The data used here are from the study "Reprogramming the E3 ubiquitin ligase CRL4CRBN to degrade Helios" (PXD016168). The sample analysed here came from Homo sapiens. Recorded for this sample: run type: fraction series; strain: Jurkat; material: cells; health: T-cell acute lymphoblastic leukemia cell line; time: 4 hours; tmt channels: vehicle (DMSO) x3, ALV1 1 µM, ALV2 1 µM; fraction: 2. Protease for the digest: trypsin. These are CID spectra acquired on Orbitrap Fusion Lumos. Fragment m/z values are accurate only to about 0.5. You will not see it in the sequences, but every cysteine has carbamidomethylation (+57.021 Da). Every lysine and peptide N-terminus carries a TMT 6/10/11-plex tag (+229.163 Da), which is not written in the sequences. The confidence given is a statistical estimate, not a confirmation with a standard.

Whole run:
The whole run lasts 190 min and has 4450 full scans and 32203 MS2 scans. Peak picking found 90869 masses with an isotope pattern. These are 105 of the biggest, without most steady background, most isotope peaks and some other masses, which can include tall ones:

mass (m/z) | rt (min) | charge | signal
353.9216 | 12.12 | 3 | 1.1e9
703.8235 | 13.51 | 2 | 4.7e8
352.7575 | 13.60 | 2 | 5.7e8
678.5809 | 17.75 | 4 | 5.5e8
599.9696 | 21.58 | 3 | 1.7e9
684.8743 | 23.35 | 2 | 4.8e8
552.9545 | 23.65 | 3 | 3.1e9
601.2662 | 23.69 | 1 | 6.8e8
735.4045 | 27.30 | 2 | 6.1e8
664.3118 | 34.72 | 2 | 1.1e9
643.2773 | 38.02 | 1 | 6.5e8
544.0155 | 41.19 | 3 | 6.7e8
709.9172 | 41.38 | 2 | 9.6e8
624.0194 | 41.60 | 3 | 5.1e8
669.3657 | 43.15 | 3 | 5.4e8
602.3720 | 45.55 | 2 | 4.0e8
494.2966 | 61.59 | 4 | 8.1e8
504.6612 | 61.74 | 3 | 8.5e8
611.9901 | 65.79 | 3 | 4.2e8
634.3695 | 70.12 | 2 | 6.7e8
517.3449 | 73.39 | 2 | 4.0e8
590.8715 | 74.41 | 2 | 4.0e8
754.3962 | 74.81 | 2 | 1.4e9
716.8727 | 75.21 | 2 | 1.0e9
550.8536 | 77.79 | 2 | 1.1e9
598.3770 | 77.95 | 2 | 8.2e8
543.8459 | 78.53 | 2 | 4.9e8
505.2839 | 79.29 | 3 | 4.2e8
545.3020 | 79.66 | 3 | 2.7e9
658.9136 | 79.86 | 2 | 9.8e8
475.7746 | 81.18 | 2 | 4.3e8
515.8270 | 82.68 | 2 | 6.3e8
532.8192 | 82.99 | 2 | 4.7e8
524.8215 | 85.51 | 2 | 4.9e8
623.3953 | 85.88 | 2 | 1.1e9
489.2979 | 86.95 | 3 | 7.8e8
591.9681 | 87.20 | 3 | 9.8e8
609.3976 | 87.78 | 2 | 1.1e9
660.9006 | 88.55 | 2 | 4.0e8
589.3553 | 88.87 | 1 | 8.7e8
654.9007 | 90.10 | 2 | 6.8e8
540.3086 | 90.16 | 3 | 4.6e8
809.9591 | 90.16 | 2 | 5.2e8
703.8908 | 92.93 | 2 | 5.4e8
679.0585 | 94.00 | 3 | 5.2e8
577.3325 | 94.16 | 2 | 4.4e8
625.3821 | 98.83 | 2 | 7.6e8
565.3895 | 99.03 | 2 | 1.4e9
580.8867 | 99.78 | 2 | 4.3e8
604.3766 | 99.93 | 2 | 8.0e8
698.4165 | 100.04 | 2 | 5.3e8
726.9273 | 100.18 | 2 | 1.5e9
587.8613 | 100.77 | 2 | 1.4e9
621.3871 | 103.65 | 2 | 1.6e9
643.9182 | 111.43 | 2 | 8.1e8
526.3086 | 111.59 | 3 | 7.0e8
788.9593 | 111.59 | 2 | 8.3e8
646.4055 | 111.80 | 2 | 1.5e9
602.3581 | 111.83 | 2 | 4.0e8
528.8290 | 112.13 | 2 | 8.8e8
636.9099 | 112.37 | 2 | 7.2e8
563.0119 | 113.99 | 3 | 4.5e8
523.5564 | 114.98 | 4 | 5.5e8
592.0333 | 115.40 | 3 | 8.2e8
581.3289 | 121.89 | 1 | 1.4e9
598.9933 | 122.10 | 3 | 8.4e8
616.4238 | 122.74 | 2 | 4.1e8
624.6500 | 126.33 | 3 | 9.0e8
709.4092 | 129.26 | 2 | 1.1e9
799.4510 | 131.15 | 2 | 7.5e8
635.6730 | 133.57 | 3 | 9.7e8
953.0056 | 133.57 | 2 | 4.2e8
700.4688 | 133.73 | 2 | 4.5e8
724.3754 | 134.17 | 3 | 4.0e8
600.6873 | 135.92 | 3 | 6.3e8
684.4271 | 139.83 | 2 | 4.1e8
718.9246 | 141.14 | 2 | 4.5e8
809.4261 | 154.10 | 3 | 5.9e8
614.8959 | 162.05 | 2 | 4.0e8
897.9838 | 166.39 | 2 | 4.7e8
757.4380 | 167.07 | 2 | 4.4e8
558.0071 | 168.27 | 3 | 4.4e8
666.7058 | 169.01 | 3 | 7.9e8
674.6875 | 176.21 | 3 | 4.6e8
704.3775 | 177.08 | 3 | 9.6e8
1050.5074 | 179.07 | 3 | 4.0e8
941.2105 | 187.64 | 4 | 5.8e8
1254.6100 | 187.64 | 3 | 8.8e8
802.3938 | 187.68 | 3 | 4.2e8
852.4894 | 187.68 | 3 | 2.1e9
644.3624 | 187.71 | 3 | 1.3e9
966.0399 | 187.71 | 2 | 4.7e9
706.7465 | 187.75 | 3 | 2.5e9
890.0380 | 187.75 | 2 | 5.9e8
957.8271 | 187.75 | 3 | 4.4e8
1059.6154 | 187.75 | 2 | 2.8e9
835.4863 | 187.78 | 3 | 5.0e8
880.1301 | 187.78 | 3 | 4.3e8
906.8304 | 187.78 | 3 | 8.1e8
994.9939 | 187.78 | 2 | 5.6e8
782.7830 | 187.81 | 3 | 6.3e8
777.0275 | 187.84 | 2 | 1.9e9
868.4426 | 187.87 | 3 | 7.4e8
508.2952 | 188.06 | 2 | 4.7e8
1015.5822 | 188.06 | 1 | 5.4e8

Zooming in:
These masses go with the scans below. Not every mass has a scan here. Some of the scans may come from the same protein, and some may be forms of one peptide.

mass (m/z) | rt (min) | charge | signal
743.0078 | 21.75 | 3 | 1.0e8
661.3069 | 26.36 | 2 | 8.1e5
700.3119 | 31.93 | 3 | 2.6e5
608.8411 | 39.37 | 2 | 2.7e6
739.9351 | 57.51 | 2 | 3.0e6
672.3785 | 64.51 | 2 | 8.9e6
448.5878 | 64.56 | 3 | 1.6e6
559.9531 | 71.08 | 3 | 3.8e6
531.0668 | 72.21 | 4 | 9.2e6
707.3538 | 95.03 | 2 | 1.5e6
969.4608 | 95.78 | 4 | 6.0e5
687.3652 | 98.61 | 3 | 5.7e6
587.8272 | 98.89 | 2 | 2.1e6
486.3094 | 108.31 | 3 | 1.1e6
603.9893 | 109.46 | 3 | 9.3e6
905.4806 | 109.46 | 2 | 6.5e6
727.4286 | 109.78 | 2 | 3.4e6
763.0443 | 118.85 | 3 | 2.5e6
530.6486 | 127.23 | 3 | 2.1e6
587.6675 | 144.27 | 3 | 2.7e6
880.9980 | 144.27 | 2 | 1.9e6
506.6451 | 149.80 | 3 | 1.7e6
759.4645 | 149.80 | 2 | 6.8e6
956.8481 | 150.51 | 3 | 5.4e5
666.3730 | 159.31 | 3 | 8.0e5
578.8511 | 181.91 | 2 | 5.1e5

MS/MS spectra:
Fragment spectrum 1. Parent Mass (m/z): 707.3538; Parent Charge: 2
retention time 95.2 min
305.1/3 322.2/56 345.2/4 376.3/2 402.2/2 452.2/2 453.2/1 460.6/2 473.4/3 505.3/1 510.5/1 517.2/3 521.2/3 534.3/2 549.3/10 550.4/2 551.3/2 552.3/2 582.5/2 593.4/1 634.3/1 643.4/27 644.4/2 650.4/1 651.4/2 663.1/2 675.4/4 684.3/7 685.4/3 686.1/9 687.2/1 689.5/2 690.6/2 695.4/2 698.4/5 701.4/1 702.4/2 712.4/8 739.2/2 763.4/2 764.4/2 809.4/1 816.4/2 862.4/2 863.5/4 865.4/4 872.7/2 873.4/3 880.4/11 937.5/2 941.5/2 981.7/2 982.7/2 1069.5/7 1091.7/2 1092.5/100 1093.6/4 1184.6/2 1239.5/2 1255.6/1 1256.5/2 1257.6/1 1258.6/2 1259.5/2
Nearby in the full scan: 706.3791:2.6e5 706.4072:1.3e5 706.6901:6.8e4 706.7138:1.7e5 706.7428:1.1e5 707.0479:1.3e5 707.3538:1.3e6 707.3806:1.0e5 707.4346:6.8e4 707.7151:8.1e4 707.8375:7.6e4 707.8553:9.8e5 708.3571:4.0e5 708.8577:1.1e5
Putative IDs: {"DGFYPAPDFR": "very high, 99%"}
Interpreted peaks: 305.1 (y(2)-NH3), 322.2 (y(2)), 345.2 (b(1)), 517.2 (y(4)-NH3), 521.2 (a(3)), 534.3 (y(4)), 549.3 (b(3)), 550.4 (b(3) iso1), 698.4 (prec-H2O++), 712.4 (b(4)), 862.4 (b(6)-H2O), 865.4 (y(7)), 880.4 (b(6)), 1069.5 (y(9)), 1092.5 (b(8)), 1093.6 (b(8) iso1), 1239.5 (b(9))

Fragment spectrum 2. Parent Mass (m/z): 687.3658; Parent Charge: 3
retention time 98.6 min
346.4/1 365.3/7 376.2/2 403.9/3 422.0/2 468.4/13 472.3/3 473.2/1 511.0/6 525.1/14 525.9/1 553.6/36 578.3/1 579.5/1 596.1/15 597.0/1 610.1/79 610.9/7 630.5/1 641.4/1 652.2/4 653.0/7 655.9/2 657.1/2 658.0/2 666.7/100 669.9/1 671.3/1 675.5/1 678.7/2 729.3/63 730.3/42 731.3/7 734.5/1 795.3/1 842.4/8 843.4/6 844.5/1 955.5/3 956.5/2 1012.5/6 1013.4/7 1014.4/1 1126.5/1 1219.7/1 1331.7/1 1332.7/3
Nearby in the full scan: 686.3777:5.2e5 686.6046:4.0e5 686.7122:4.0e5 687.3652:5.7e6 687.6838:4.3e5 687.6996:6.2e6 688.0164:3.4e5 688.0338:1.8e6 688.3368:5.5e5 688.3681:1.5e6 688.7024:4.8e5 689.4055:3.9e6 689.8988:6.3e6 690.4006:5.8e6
Putative IDs: {"NPHIDEIGLIPCPEAR": "very high, 99%"}
Interpreted peaks: 365.3 (y(6)++), 403.9 (b(5)++), 468.4 (b(6)++), 472.3 (y(4)), 473.2 (y(4) iso1), 525.1 (b(7)++), 553.6 (b(8)++), 578.3 (b(3)), 610.1 (b(9)++), 666.7 (b(10)++), 729.3 (y(6)), 842.4 (y(7)), 955.5 (y(8)), 956.5 (y(8) iso1), 1012.5 (y(9)), 1331.7 (b(10))

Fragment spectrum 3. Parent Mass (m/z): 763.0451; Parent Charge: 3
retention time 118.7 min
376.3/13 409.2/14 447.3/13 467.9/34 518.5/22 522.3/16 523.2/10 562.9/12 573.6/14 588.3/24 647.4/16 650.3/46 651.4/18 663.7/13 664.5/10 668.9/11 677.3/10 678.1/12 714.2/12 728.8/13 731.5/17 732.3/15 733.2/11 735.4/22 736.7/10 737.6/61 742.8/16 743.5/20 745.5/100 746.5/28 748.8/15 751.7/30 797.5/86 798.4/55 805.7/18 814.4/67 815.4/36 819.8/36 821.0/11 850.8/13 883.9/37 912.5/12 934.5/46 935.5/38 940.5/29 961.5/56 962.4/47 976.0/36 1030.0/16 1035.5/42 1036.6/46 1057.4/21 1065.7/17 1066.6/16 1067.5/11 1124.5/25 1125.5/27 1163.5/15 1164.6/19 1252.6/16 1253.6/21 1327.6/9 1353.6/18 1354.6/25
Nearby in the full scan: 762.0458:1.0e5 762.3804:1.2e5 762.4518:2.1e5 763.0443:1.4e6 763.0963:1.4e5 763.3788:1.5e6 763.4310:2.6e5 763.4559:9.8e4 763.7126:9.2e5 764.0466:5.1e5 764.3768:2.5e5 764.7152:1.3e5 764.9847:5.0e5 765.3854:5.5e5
Putative IDs: {"PCTPEFYQTHFQLAYR": "very high, 99%"}
Interpreted peaks: 409.2 (y(3)), 467.9 (y(7)++), 518.5 (y(8)++), 522.3 (y(4)), 588.3 (b(3)), 650.3 (y(5)), 651.4 (y(5) iso1), 677.3 (b(9)++), 737.6 (y(11)++), 797.5 (y(6)), 798.4 (y(6) iso1), 814.4 (b(5)), 815.4 (b(5) iso1), 819.8 (b(11)++), 850.8 (y(13)++), 934.5 (y(7)), 961.5 (b(6)), 976.0 (b(14)++), 1035.5 (y(8)), 1124.5 (b(7)), 1163.5 (y(9)), 1252.6 (b(8)), 1353.6 (b(9))

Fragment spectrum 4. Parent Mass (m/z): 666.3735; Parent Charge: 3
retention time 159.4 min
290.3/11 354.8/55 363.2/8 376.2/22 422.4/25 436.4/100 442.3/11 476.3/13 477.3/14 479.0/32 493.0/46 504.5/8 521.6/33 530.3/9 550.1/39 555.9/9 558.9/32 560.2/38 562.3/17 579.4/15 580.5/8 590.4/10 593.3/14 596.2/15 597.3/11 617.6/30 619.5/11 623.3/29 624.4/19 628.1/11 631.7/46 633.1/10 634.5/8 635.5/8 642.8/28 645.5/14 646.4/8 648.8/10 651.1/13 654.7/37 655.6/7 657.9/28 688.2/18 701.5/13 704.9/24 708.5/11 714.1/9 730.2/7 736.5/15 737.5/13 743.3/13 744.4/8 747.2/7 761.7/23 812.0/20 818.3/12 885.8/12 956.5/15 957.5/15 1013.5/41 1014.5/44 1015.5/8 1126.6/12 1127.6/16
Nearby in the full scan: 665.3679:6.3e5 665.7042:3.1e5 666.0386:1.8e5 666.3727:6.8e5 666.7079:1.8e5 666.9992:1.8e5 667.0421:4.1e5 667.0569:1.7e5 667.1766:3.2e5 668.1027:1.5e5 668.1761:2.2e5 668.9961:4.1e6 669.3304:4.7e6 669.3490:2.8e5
Putative IDs: {"IVHEYIGGYIFLSTR": "very high, 99%"}
Interpreted peaks: 290.3 (b(3)++), 354.8 (b(4)++), 363.2 (y(3)), 436.4 (b(5)++), 442.3 (b(2)), 476.3 (y(4)), 479.0 (y(8)++), 493.0 (b(6)++), 521.6 (b(7)++), 550.1 (b(8)++), 579.4 (b(3)), 623.3 (y(5)), 631.7 (b(9)++), 645.5 (y(11)++), 688.2 (b(10)++), 708.5 (b(4)), 736.5 (y(6)), 761.7 (b(11)++), 818.3 (b(12)++), 956.5 (y(8)), 1013.5 (y(9)), 1126.6 (y(10))

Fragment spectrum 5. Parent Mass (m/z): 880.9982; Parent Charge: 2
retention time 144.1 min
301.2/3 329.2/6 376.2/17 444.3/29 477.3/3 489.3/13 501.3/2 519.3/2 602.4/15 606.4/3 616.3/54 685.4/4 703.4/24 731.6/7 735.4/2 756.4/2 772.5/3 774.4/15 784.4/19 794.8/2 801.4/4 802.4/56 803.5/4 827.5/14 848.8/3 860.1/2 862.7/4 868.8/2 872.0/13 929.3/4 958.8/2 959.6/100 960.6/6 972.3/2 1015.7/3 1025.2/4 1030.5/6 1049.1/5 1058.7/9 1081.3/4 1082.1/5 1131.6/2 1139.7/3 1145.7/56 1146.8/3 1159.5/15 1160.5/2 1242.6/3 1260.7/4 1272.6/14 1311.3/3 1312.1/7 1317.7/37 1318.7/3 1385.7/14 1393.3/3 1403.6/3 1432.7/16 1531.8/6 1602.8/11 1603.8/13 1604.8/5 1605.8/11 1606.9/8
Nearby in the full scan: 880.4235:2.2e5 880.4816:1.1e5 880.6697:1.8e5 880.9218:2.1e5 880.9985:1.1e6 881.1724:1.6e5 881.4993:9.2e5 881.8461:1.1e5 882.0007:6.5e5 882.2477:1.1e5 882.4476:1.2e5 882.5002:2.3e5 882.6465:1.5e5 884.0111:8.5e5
Putative IDs: {"VDGDSVPMEILK": "very high, 99%"}
Interpreted peaks: 301.2 (a(1)), 329.2 (b(1)), 376.2 (y(1)), 444.3 (b(2)), 489.3 (y(2)), 501.3 (b(3)), 602.4 (y(3)), 616.3 (b(4)), 685.4 (b(5)-H2O), 703.4 (b(5)), 731.6 (y(4)), 774.4 (a(6)), 784.4 (b(6)-H2O), 802.4 (b(6)), 803.5 (b(6) iso1), 872.0 (prec-H2O++), 959.6 (y(6)), 960.6 (y(6) iso1), 1030.5 (b(8)), 1058.7 (y(7)), 1131.6 (a(9)), 1145.7 (y(8)), 1146.8 (y(8) iso1), 1159.5 (b(9)), 1160.5 (b(9) iso1), 1260.7 (y(9)), 1272.6 (b(10)), 1317.7 (y(10)), 1318.7 (y(10) iso1), 1385.7 (b(11)), 1432.7 (y(11))

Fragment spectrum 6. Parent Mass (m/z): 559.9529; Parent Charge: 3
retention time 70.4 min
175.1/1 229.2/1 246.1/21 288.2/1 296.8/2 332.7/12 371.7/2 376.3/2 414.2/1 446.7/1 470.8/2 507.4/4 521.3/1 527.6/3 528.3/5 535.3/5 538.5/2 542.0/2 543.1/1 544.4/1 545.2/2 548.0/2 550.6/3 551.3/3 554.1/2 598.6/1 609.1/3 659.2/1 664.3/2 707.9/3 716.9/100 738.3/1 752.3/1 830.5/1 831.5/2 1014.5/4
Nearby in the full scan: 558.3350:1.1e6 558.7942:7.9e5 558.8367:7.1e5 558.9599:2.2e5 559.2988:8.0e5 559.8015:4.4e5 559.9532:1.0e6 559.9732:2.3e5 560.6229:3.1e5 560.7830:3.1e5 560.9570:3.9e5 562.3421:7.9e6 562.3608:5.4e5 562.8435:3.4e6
Putative IDs: {"RYDYLEFTDAR": "very high, 99%"}
Interpreted peaks: 246.1 (y(2)), 332.7 (b(3)++), 535.3 (b(6)++), 707.9 (b(9)-H2O++), 716.9 (b(9)++), 738.3 (y(6)), 1014.5 (y(8))

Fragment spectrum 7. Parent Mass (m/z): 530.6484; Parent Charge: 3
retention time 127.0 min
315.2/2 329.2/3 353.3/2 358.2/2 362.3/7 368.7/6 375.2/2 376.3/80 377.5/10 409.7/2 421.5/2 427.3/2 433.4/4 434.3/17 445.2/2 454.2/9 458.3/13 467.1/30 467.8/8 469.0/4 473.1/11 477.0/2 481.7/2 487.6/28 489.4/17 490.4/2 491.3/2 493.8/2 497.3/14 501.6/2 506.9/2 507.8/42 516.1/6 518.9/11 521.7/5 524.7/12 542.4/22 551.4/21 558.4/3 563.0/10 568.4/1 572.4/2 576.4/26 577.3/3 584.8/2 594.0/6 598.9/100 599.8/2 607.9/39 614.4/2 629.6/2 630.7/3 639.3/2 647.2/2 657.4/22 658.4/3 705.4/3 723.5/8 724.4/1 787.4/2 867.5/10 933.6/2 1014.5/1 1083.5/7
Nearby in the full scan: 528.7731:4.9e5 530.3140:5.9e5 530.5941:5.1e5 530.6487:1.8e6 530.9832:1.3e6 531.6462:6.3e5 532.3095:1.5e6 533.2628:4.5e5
Putative IDs: {"ENPSPLFSIK": "very high, 99%"}
Interpreted peaks: 362.3 (y(4)++), 368.7 (b(5)-H2O++), 376.3 (y(1)), 434.3 (b(6)++), 458.3 (y(6)-H2O++), 467.1 (y(6)++), 489.4 (y(2)), 490.4 (y(2) iso1), 507.8 (b(7)++), 524.7 (prec-H2O+++), 542.4 (a(3) or b(8)-H2O++), 551.4 (b(8)++), 558.4 (y(3)-H2O), 576.4 (y(3)), 577.3 (y(3) iso1), 598.9 (b(9)-H2O++), 607.9 (b(9)++), 639.3 (b(4)-H2O), 657.4 (b(4)), 658.4 (b(4) iso1), 705.4 (y(4)-H2O), 723.5 (y(4)), 724.4 (y(4) iso1), 867.5 (b(6)), 933.6 (y(6)), 1083.5 (b(8)-H2O)

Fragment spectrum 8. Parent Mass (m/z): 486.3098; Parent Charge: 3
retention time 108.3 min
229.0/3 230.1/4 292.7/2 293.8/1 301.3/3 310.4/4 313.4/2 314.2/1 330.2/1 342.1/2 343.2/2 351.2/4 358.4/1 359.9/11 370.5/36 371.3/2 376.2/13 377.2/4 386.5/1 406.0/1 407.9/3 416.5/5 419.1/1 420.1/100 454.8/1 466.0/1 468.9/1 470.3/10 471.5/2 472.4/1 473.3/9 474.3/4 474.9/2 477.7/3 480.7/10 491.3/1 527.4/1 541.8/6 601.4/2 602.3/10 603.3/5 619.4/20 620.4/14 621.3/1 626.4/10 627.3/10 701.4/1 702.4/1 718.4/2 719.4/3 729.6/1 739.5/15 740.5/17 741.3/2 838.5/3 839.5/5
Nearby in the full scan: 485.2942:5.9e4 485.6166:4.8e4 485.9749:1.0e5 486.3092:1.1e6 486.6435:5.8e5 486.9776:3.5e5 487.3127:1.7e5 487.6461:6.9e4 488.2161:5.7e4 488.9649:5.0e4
Putative IDs: {"SPIVLVENK": "very high, 99%"}
Interpreted peaks: 310.4 (y(3)++), 359.9 (y(4)++), 370.5 (b(5)++), 376.2 (y(1)), 377.2 (y(1) iso1), 416.5 (y(5)++), 420.1 (b(6)++), 473.3 (y(2)-NH3), 480.7 (prec-H2O+++), 602.3 (y(3)-NH3), 603.3 (y(3)-NH3 iso1), 619.4 (y(3)), 626.4 (b(4)), 718.4 (y(4)), 739.5 (b(5)), 838.5 (b(6))

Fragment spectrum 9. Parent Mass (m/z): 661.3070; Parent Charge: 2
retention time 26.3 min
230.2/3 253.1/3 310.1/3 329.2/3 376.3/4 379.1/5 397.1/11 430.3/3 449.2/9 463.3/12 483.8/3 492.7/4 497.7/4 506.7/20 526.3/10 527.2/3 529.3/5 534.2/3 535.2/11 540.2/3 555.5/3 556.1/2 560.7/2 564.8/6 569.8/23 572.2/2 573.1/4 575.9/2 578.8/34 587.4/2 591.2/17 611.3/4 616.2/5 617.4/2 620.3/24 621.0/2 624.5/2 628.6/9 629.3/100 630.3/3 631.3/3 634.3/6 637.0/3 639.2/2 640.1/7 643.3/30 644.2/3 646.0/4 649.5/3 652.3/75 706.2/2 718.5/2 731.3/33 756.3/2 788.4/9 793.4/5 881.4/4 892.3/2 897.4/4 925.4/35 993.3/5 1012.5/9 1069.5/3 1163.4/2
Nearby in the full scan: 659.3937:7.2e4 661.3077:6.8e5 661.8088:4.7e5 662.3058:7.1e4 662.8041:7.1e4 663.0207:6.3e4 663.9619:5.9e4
Putative IDs: {"VTWDGHSGSM[Oxidation]": "very high, 99%"}
Interpreted peaks: 253.1 (y(2)), 310.1 (y(3)), 329.2 (b(1)), 379.1 (y(4)-H2O), 397.1 (y(4)), 430.3 (b(2)), 463.3 (b(6)++), 506.7 (b(7)++), 526.3 (b(8)-H2O++), 534.2 (y(5)), 535.2 (b(8)++), 569.8 (b(9)-H2O++), 573.1 (y(6)-H2O), 578.8 (b(9)++), 591.2 (y(6)), 616.2 (b(3)), 617.4 (b(3) iso1), 652.3 (prec-H2O++), 706.2 (y(7)), 731.3 (b(4)), 788.4 (b(5)), 892.3 (y(8)), 897.4 (a(6)), 925.4 (b(6)), 993.3 (y(9)), 1012.5 (b(7)), 1069.5 (b(8))

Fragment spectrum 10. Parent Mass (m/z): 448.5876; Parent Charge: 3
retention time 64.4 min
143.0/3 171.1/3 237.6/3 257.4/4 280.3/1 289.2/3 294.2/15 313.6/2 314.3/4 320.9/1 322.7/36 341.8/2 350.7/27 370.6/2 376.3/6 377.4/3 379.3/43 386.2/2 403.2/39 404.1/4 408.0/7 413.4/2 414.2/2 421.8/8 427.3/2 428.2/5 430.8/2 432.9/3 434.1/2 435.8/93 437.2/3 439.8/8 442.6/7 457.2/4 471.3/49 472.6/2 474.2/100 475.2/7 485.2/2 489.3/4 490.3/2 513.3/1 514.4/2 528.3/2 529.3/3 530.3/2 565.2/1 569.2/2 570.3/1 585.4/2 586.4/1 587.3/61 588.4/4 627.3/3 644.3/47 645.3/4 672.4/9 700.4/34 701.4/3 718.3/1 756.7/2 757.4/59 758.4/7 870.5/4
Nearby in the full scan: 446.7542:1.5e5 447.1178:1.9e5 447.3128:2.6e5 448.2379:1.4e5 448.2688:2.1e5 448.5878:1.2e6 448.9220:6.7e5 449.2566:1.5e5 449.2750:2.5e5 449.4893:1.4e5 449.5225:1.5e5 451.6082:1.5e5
Putative IDs: {"DEILGIANNR": "very high, 99%"}
Interpreted peaks: 289.2 (y(2)), 294.2 (y(5)++), 322.7 (y(6)++), 350.7 (b(4)++), 379.3 (y(7)++ or b(5)++), 386.2 (y(3)-NH3), 403.2 (y(3)), 404.1 (y(3) iso1), 435.8 (y(8)++ or b(6)++), 471.3 (b(7)++), 474.2 (y(4) or b(2)), 587.3 (y(5) or b(3)), 627.3 (y(6)-NH3), 644.3 (y(6)), 645.3 (y(6) iso1), 672.4 (a(4)), 700.4 (b(4)), 701.4 (b(4) iso1), 757.4 (y(7) or b(5))

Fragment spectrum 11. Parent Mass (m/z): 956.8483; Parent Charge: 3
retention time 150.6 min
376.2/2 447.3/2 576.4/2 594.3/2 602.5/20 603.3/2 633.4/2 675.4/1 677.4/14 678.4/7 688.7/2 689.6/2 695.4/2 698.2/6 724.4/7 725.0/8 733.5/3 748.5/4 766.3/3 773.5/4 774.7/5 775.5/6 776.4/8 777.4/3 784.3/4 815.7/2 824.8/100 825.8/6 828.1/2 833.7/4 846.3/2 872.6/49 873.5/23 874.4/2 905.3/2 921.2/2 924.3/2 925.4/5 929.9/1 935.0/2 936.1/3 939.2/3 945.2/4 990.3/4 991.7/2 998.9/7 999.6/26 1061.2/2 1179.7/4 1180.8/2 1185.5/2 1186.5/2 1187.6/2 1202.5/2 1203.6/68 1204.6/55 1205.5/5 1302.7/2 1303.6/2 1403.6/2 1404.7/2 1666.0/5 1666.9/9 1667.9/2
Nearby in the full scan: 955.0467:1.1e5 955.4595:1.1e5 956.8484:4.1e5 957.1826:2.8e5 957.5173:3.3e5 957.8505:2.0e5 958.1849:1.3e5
Putative IDs: {"LSETIVPPINTATVPDNEDGEAK": "very high, 99%"}
Interpreted peaks: 376.2 (y(1)), 447.3 (y(2)), 602.5 (y(9)++), 698.2 (b(11)++), 733.5 (b(12)++), 748.5 (y(5)), 773.5 (b(5)), 784.3 (b(13)++), 824.8 (b(14)-H2O++), 833.7 (b(14)++), 872.6 (b(6)), 873.5 (b(6) iso1), 998.9 (y(17)++), 1061.2 (b(18)++), 1179.7 (b(9)), 1180.8 (b(9) iso1), 1186.5 (y(9)-NH3), 1187.6 (y(9)-NH3 iso1), 1203.6 (y(9)), 1204.6 (y(9) iso1), 1403.6 (y(11)), 1404.7 (y(11) iso1), 1666.0 (b(14))

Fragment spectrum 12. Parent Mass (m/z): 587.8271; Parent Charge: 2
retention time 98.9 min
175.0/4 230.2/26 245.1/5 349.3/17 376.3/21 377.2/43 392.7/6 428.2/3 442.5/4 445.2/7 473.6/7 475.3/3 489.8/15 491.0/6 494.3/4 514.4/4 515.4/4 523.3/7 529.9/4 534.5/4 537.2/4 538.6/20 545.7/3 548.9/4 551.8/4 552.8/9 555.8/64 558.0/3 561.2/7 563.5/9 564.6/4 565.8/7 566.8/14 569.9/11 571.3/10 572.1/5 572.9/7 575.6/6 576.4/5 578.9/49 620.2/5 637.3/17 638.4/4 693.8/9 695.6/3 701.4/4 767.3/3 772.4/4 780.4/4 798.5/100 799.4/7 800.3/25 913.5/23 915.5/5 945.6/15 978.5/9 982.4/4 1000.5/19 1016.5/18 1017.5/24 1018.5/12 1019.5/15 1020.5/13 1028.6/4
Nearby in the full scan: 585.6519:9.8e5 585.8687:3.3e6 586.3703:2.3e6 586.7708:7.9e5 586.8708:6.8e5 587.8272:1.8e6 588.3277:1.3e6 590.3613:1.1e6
Putative IDs: {"FPYYLSR": "very high, 99%"}
Interpreted peaks: 175.0 (y(1)), 245.1 (y(2)-NH3), 349.3 (a(1)), 377.2 (b(1)), 578.9 (prec-H2O++), 637.3 (b(3)), 638.4 (b(3) iso1), 701.4 (y(5)), 772.4 (a(4)), 780.4 (y(6)-H2O), 798.5 (y(6)), 799.4 (y(6) iso1), 800.3 (b(4)), 913.5 (b(5)), 1000.5 (b(6))

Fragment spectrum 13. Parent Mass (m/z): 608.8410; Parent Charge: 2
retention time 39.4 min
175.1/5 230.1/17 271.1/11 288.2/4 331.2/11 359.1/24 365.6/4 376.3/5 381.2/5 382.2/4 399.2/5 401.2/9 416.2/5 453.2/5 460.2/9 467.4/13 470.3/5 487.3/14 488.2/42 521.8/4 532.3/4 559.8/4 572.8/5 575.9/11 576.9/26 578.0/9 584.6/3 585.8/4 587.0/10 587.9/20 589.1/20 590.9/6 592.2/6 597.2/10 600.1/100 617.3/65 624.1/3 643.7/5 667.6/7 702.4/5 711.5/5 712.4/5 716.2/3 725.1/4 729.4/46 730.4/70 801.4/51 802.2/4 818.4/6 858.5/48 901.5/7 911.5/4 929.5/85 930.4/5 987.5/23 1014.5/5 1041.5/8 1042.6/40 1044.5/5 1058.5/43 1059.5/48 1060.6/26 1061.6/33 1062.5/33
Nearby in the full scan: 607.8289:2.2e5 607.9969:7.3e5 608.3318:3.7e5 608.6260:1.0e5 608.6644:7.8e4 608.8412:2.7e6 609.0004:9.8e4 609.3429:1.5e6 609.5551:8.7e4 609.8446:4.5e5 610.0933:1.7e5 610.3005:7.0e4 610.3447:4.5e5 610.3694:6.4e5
Putative IDs: {"EEEIAQLR": "very high, 99%"}
Interpreted peaks: 175.1 (y(1)), 271.1 (y(2)-NH3), 288.2 (y(2)), 331.2 (a(1)), 359.1 (b(1)), 399.2 (y(3)-NH3), 416.2 (y(3)), 460.2 (a(2)), 487.3 (y(4)), 488.2 (b(2)), 600.1 (prec-H2O++), 617.3 (b(3)), 702.4 (a(4)), 711.5 (y(6)-H2O), 729.4 (y(6)), 730.4 (b(4)), 801.4 (b(5)), 802.2 (b(5) iso1), 858.5 (y(7)), 901.5 (a(6)), 911.5 (b(6)-H2O), 929.5 (b(6)), 930.4 (b(6) iso1), 1014.5 (a(7)), 1042.6 (b(7))

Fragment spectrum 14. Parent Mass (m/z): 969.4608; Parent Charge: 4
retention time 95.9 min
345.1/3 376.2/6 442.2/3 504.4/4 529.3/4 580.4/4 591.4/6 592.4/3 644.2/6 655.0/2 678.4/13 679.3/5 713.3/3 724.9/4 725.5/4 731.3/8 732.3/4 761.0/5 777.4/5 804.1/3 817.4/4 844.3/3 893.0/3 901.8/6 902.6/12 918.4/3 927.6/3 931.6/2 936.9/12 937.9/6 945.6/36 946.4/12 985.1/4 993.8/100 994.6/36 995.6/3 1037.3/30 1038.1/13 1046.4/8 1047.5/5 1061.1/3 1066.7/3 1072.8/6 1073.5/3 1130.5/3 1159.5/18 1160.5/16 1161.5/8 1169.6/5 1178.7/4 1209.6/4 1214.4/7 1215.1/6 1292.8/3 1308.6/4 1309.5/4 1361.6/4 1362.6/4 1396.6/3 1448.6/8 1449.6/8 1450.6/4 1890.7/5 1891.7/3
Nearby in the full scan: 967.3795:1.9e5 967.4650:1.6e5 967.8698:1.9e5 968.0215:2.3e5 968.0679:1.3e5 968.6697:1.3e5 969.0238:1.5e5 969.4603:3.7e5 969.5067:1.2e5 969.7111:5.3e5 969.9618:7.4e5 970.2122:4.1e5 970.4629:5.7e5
Putative IDs: {"DPSCQTQISDSPADASPPTGLPDAEDSEVSSQK": "very high, 99%"}
Interpreted peaks: 345.1 (b(1)), 376.2 (y(1)), 442.2 (b(2)), 504.4 (y(2)), 529.3 (b(3)), 591.4 (y(3)), 592.4 (y(3) iso1), 655.0 (y(10)++), 678.4 (y(4)), 679.3 (y(4) iso1), 761.0 (y(12)++), 777.4 (y(5)), 918.4 (b(6)), 945.6 (b(16)++), 993.8 (y(17)++ or b(17)++), 1037.3 (y(18)++), 1046.4 (b(7)), 1047.5 (b(7) iso1), 1072.8 (y(19)++), 1130.5 (y(20)++), 1159.5 (b(8)), 1160.5 (b(8) iso1), 1214.4 (y(22)++), 1308.6 (y(10)), 1309.5 (y(10) iso1), 1361.6 (b(10)), 1362.6 (b(10) iso1), 1448.6 (b(11)), 1449.6 (b(11) iso1)

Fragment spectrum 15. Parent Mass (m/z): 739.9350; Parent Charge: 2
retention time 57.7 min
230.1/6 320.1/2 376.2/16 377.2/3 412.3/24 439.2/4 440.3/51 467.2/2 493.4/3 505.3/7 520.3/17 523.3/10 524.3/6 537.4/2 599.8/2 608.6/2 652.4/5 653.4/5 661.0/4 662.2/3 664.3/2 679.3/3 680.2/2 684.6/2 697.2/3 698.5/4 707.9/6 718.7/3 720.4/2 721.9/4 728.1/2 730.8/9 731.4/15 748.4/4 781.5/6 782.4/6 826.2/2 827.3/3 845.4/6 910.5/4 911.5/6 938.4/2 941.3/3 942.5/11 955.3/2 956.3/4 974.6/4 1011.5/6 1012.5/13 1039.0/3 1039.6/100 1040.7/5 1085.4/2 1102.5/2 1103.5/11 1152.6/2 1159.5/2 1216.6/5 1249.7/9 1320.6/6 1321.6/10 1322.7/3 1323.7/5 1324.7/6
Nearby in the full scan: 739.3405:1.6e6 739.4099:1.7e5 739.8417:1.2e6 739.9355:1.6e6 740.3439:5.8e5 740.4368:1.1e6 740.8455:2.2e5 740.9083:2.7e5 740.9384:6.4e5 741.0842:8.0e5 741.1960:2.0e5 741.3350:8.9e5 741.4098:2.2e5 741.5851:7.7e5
Putative IDs: {"PLPPNPEEK": "very high, 99%"}
Interpreted peaks: 376.2 (y(1)), 377.2 (y(1) iso1), 412.3 (a(2)), 440.3 (b(2)), 505.3 (y(2)), 520.3 (y(7)++), 537.4 (b(3)), 730.8 (prec-H2O++), 748.4 (b(5)), 942.5 (y(6)), 974.6 (b(7)), 1039.6 (y(7)), 1040.7 (y(7) iso1), 1103.5 (b(8)), 1152.6 (y(8))

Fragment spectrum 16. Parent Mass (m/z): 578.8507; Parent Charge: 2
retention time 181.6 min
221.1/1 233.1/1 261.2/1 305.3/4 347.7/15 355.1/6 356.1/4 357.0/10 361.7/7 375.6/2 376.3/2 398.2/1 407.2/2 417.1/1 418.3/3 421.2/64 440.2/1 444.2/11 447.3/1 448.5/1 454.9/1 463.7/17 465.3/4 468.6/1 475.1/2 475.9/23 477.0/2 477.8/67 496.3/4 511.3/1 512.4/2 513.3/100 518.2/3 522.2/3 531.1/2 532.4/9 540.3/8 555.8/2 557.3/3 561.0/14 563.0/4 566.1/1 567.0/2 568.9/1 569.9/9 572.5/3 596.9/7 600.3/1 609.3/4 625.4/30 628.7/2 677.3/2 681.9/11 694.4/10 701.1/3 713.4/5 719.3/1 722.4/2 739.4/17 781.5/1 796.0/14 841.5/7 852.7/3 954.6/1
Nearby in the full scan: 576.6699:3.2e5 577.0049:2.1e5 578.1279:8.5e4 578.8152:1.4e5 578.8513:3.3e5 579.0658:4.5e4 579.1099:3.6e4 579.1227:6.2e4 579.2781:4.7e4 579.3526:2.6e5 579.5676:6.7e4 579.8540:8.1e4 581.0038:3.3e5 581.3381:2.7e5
Putative IDs: {"VDLHFIAL": "very high, 99%"}
Interpreted peaks: 347.7 (b(4)++), 421.2 (b(5)++), 444.2 (b(2)), 477.8 (b(6)++), 513.3 (b(7)++), 540.3 (b(3)-NH3), 557.3 (b(3)), 569.9 (prec-H2O++), 694.4 (b(4)), 713.4 (y(6)), 841.5 (b(5))

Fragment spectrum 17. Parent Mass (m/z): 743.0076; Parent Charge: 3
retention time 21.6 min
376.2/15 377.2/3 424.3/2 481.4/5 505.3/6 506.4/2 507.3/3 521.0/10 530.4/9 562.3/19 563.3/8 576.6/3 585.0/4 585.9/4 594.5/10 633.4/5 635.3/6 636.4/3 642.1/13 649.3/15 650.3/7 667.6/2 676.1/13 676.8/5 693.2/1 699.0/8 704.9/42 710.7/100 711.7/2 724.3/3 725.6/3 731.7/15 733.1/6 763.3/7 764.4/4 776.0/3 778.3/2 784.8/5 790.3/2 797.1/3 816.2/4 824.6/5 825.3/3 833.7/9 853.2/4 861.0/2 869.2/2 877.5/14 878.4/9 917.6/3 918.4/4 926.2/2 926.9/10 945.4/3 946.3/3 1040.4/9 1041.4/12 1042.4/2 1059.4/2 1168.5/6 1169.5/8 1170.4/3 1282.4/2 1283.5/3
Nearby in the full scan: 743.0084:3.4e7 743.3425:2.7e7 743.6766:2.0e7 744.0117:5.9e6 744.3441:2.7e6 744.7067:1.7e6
Putative IDs: unassigned

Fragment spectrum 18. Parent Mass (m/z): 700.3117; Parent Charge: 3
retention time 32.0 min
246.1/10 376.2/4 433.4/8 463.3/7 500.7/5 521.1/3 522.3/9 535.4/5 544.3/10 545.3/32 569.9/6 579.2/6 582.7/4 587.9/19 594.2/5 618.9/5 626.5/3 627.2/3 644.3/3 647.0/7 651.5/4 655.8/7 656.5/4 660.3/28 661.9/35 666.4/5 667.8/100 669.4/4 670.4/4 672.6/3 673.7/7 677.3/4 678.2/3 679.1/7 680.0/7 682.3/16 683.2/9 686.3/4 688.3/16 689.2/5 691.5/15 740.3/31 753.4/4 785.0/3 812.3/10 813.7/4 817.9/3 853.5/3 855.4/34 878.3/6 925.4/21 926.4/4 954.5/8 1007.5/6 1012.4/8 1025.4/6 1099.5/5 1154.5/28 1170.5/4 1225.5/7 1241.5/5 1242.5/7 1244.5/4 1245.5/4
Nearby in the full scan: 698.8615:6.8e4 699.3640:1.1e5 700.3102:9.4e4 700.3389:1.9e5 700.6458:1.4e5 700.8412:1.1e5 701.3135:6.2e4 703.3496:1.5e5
Putative IDs: {"DSGCYISSGNS[Phospho]DNGK": "moderate, 75%", "DSGCYISS[Phospho]GNSDNGK": "very low, 20%"}
The peaks do not settle the modification site.
Interpreted peaks, taking the likeliest candidate: 376.2 (y(1)), 433.4 (y(2)), 500.7 (y(7)++), 544.3 (y(8)++), 587.9 (y(9)++), 667.8 (prec-H3PO4+++), 670.4 (b(11)-H3PO4++), 812.3 (b(5)), 925.4 (b(6)), 1012.4 (b(7)), 1099.5 (b(8))

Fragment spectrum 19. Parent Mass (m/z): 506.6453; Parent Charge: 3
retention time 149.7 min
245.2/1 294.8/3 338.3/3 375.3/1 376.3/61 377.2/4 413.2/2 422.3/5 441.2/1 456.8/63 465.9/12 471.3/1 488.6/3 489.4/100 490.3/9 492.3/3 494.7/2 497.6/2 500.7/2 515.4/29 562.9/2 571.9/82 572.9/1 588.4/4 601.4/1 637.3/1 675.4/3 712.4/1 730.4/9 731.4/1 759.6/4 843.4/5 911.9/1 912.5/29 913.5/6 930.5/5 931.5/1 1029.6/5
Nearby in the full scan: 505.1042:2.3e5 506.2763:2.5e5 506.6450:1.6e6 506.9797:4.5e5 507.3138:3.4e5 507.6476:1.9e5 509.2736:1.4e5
Putative IDs: {"LEEELSVLK": "very high, 99%"}
Interpreted peaks: 294.8 (y(3)++), 338.3 (y(4)++), 376.3 (y(1)), 377.2 (y(1) iso1), 422.3 (b(5)++), 456.8 (b(6)-H2O++), 465.9 (b(6)++), 489.4 (y(2)), 490.3 (y(2) iso1), 500.7 (prec-H2O+++), 515.4 (b(7)++), 571.9 (b(8)++), 601.4 (b(3)), 675.4 (y(4)), 730.4 (b(4)), 731.4 (b(4) iso1), 843.4 (b(5)), 912.5 (b(6)-H2O), 913.5 (b(6)-H2O iso1), 930.5 (b(6)), 931.5 (b(6) iso1), 1029.6 (b(7))

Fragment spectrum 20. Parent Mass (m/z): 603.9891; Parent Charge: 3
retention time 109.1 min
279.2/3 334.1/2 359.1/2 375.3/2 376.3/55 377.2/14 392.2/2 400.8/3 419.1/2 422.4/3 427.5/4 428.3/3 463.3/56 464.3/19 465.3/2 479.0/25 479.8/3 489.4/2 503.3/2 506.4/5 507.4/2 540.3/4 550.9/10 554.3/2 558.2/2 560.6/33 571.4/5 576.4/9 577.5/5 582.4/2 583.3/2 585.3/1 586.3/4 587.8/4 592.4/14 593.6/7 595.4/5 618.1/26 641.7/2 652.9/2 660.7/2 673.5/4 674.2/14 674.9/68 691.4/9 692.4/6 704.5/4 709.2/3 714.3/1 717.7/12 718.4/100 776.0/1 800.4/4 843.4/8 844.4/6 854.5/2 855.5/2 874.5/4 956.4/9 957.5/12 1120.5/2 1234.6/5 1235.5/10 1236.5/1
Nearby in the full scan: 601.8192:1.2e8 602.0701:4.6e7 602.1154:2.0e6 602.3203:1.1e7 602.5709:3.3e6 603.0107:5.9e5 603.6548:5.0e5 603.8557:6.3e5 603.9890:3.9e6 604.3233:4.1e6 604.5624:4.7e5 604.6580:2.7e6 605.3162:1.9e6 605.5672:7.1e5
Putative IDs: {"EPEEELYDLSK": "very high, 99%"}
Interpreted peaks: 359.1 (b(1)), 376.3 (y(1)), 377.2 (y(1) iso1), 422.4 (b(5)++), 463.3 (y(2)), 464.3 (y(2) iso1), 479.0 (b(6)++), 560.6 (b(7)++), 576.4 (y(3)), 585.3 (b(3)), 618.1 (b(8)++), 673.5 (y(4)-H2O), 674.2 (b(9)++), 691.4 (y(4)), 714.3 (b(4)), 843.4 (b(5)), 854.5 (y(5)), 956.4 (b(6)), 1234.6 (b(8))

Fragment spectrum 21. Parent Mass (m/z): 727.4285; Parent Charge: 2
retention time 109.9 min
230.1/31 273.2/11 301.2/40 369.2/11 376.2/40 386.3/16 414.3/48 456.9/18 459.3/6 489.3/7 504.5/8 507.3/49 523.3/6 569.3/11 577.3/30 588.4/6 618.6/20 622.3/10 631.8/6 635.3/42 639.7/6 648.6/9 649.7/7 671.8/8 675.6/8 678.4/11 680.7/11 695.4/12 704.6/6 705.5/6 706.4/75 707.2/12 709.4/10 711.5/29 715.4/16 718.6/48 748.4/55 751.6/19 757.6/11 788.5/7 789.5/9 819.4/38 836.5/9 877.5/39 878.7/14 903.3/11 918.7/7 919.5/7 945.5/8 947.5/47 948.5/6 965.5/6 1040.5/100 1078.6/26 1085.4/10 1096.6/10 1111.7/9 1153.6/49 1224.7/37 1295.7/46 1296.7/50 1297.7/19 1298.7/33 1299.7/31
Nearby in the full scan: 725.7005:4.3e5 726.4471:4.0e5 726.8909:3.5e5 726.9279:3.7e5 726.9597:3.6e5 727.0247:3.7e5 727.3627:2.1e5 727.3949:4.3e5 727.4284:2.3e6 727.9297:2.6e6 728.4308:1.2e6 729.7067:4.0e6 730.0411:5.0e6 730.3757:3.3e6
Putative IDs: {"AIYELQMK": "very high, 99%"}
Interpreted peaks: 273.2 (a(1)), 301.2 (b(1)), 376.2 (y(1)), 386.3 (a(2)), 414.3 (b(2)), 489.3 (y(2)-H2O), 507.3 (y(2)), 577.3 (b(3)), 635.3 (y(3)), 706.4 (b(4)), 718.6 (prec-H2O++), 748.4 (y(4)), 819.4 (b(5)), 877.5 (y(5)), 878.7 (y(5) iso1), 947.5 (b(6)), 948.5 (b(6) iso1), 1040.5 (y(6)), 1078.6 (b(7)), 1153.6 (y(7))

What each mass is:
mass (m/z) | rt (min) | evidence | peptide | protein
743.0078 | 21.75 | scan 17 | no label | -
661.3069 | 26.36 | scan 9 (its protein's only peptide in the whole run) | VTWDGHSGSM[Oxidation] | SF3A1 (rests on one peptide)
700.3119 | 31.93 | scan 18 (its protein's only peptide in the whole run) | DSGCYISSGNS[Phospho]DNGK (site uncertain) | SAMSN1 (rests on one peptide)
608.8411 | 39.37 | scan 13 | EEEIAQLR | GOLGA4
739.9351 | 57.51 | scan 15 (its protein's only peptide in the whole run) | PLPPNPEEK | PAK1 (rests on one peptide)
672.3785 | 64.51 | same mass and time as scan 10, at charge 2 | DEILGIANNR | FERMT3
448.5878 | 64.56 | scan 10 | DEILGIANNR | FERMT3
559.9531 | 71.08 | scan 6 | RYDYLEFTDAR | ZZEF1
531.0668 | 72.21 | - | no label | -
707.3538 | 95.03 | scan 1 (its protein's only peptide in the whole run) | DGFYPAPDFR | RPS6KB1 (rests on one peptide)
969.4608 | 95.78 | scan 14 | DPSCQTQISDSPADASPPTGLPDAEDSEVSSQK | ZZEF1
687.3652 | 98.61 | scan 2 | NPHIDEIGLIPCPEAR | PTAR1
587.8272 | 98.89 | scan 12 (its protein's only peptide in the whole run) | FPYYLSR | ZNF579 (rests on one peptide)
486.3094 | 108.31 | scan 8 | SPIVLVENK | PTAR1
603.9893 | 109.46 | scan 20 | EPEEELYDLSK | FERMT3
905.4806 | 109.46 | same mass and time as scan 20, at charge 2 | EPEEELYDLSK | FERMT3
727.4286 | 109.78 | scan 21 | AIYELQMK | ZZEF1
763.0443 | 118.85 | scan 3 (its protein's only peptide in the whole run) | PCTPEFYQTHFQLAYR | CASP2 (rests on one peptide)
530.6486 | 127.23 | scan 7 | ENPSPLFSIK | PHRF1
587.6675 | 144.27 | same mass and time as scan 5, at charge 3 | VDGDSVPMEILK | ZZEF1
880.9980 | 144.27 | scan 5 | VDGDSVPMEILK | ZZEF1
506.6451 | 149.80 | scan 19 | LEEELSVLK | GOLGA4
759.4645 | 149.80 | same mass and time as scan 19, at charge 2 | LEEELSVLK | GOLGA4
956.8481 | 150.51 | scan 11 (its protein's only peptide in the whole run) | LSETIVPPINTATVPDNEDGEAK | SUCO (rests on one peptide)
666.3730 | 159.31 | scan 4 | IVHEYIGGYIFLSTR | FERMT3 (or a close relative)
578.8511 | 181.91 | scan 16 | VDLHFIAL | UCHL3

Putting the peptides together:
- Scans 2 and 8: 2 peptides of Protein prenyltransferase alpha subunit repeat-containing protein 1 (PTAR1, Q7Z6K3). These scans cover residues 26-41 and 45-53 of its 402 residues.
- Scans 4, 10 and 20: 3 peptides of Fermitin family homolog 3 (FERMT3, Q86UX7). These scans cover residues 156-166, 568-577 and 630-644 of its 667 residues. 1 of the peptides could also come from a close relative.
- Scans 5, 6, 14 and 21: 4 peptides of Zinc finger ZZ-type and EF-hand domain-containing protein 1 (ZZEF1, O43149). These scans cover residues 842-853, 1134-1144, 2034-2066 and 2483-2490 of its 2961 residues.
- Scans 13 and 19: 2 peptides of Golgin subfamily A member 4 (GOLGA4, Q13439). These scans cover residues 381-388 and 703-711 of its 2230 residues.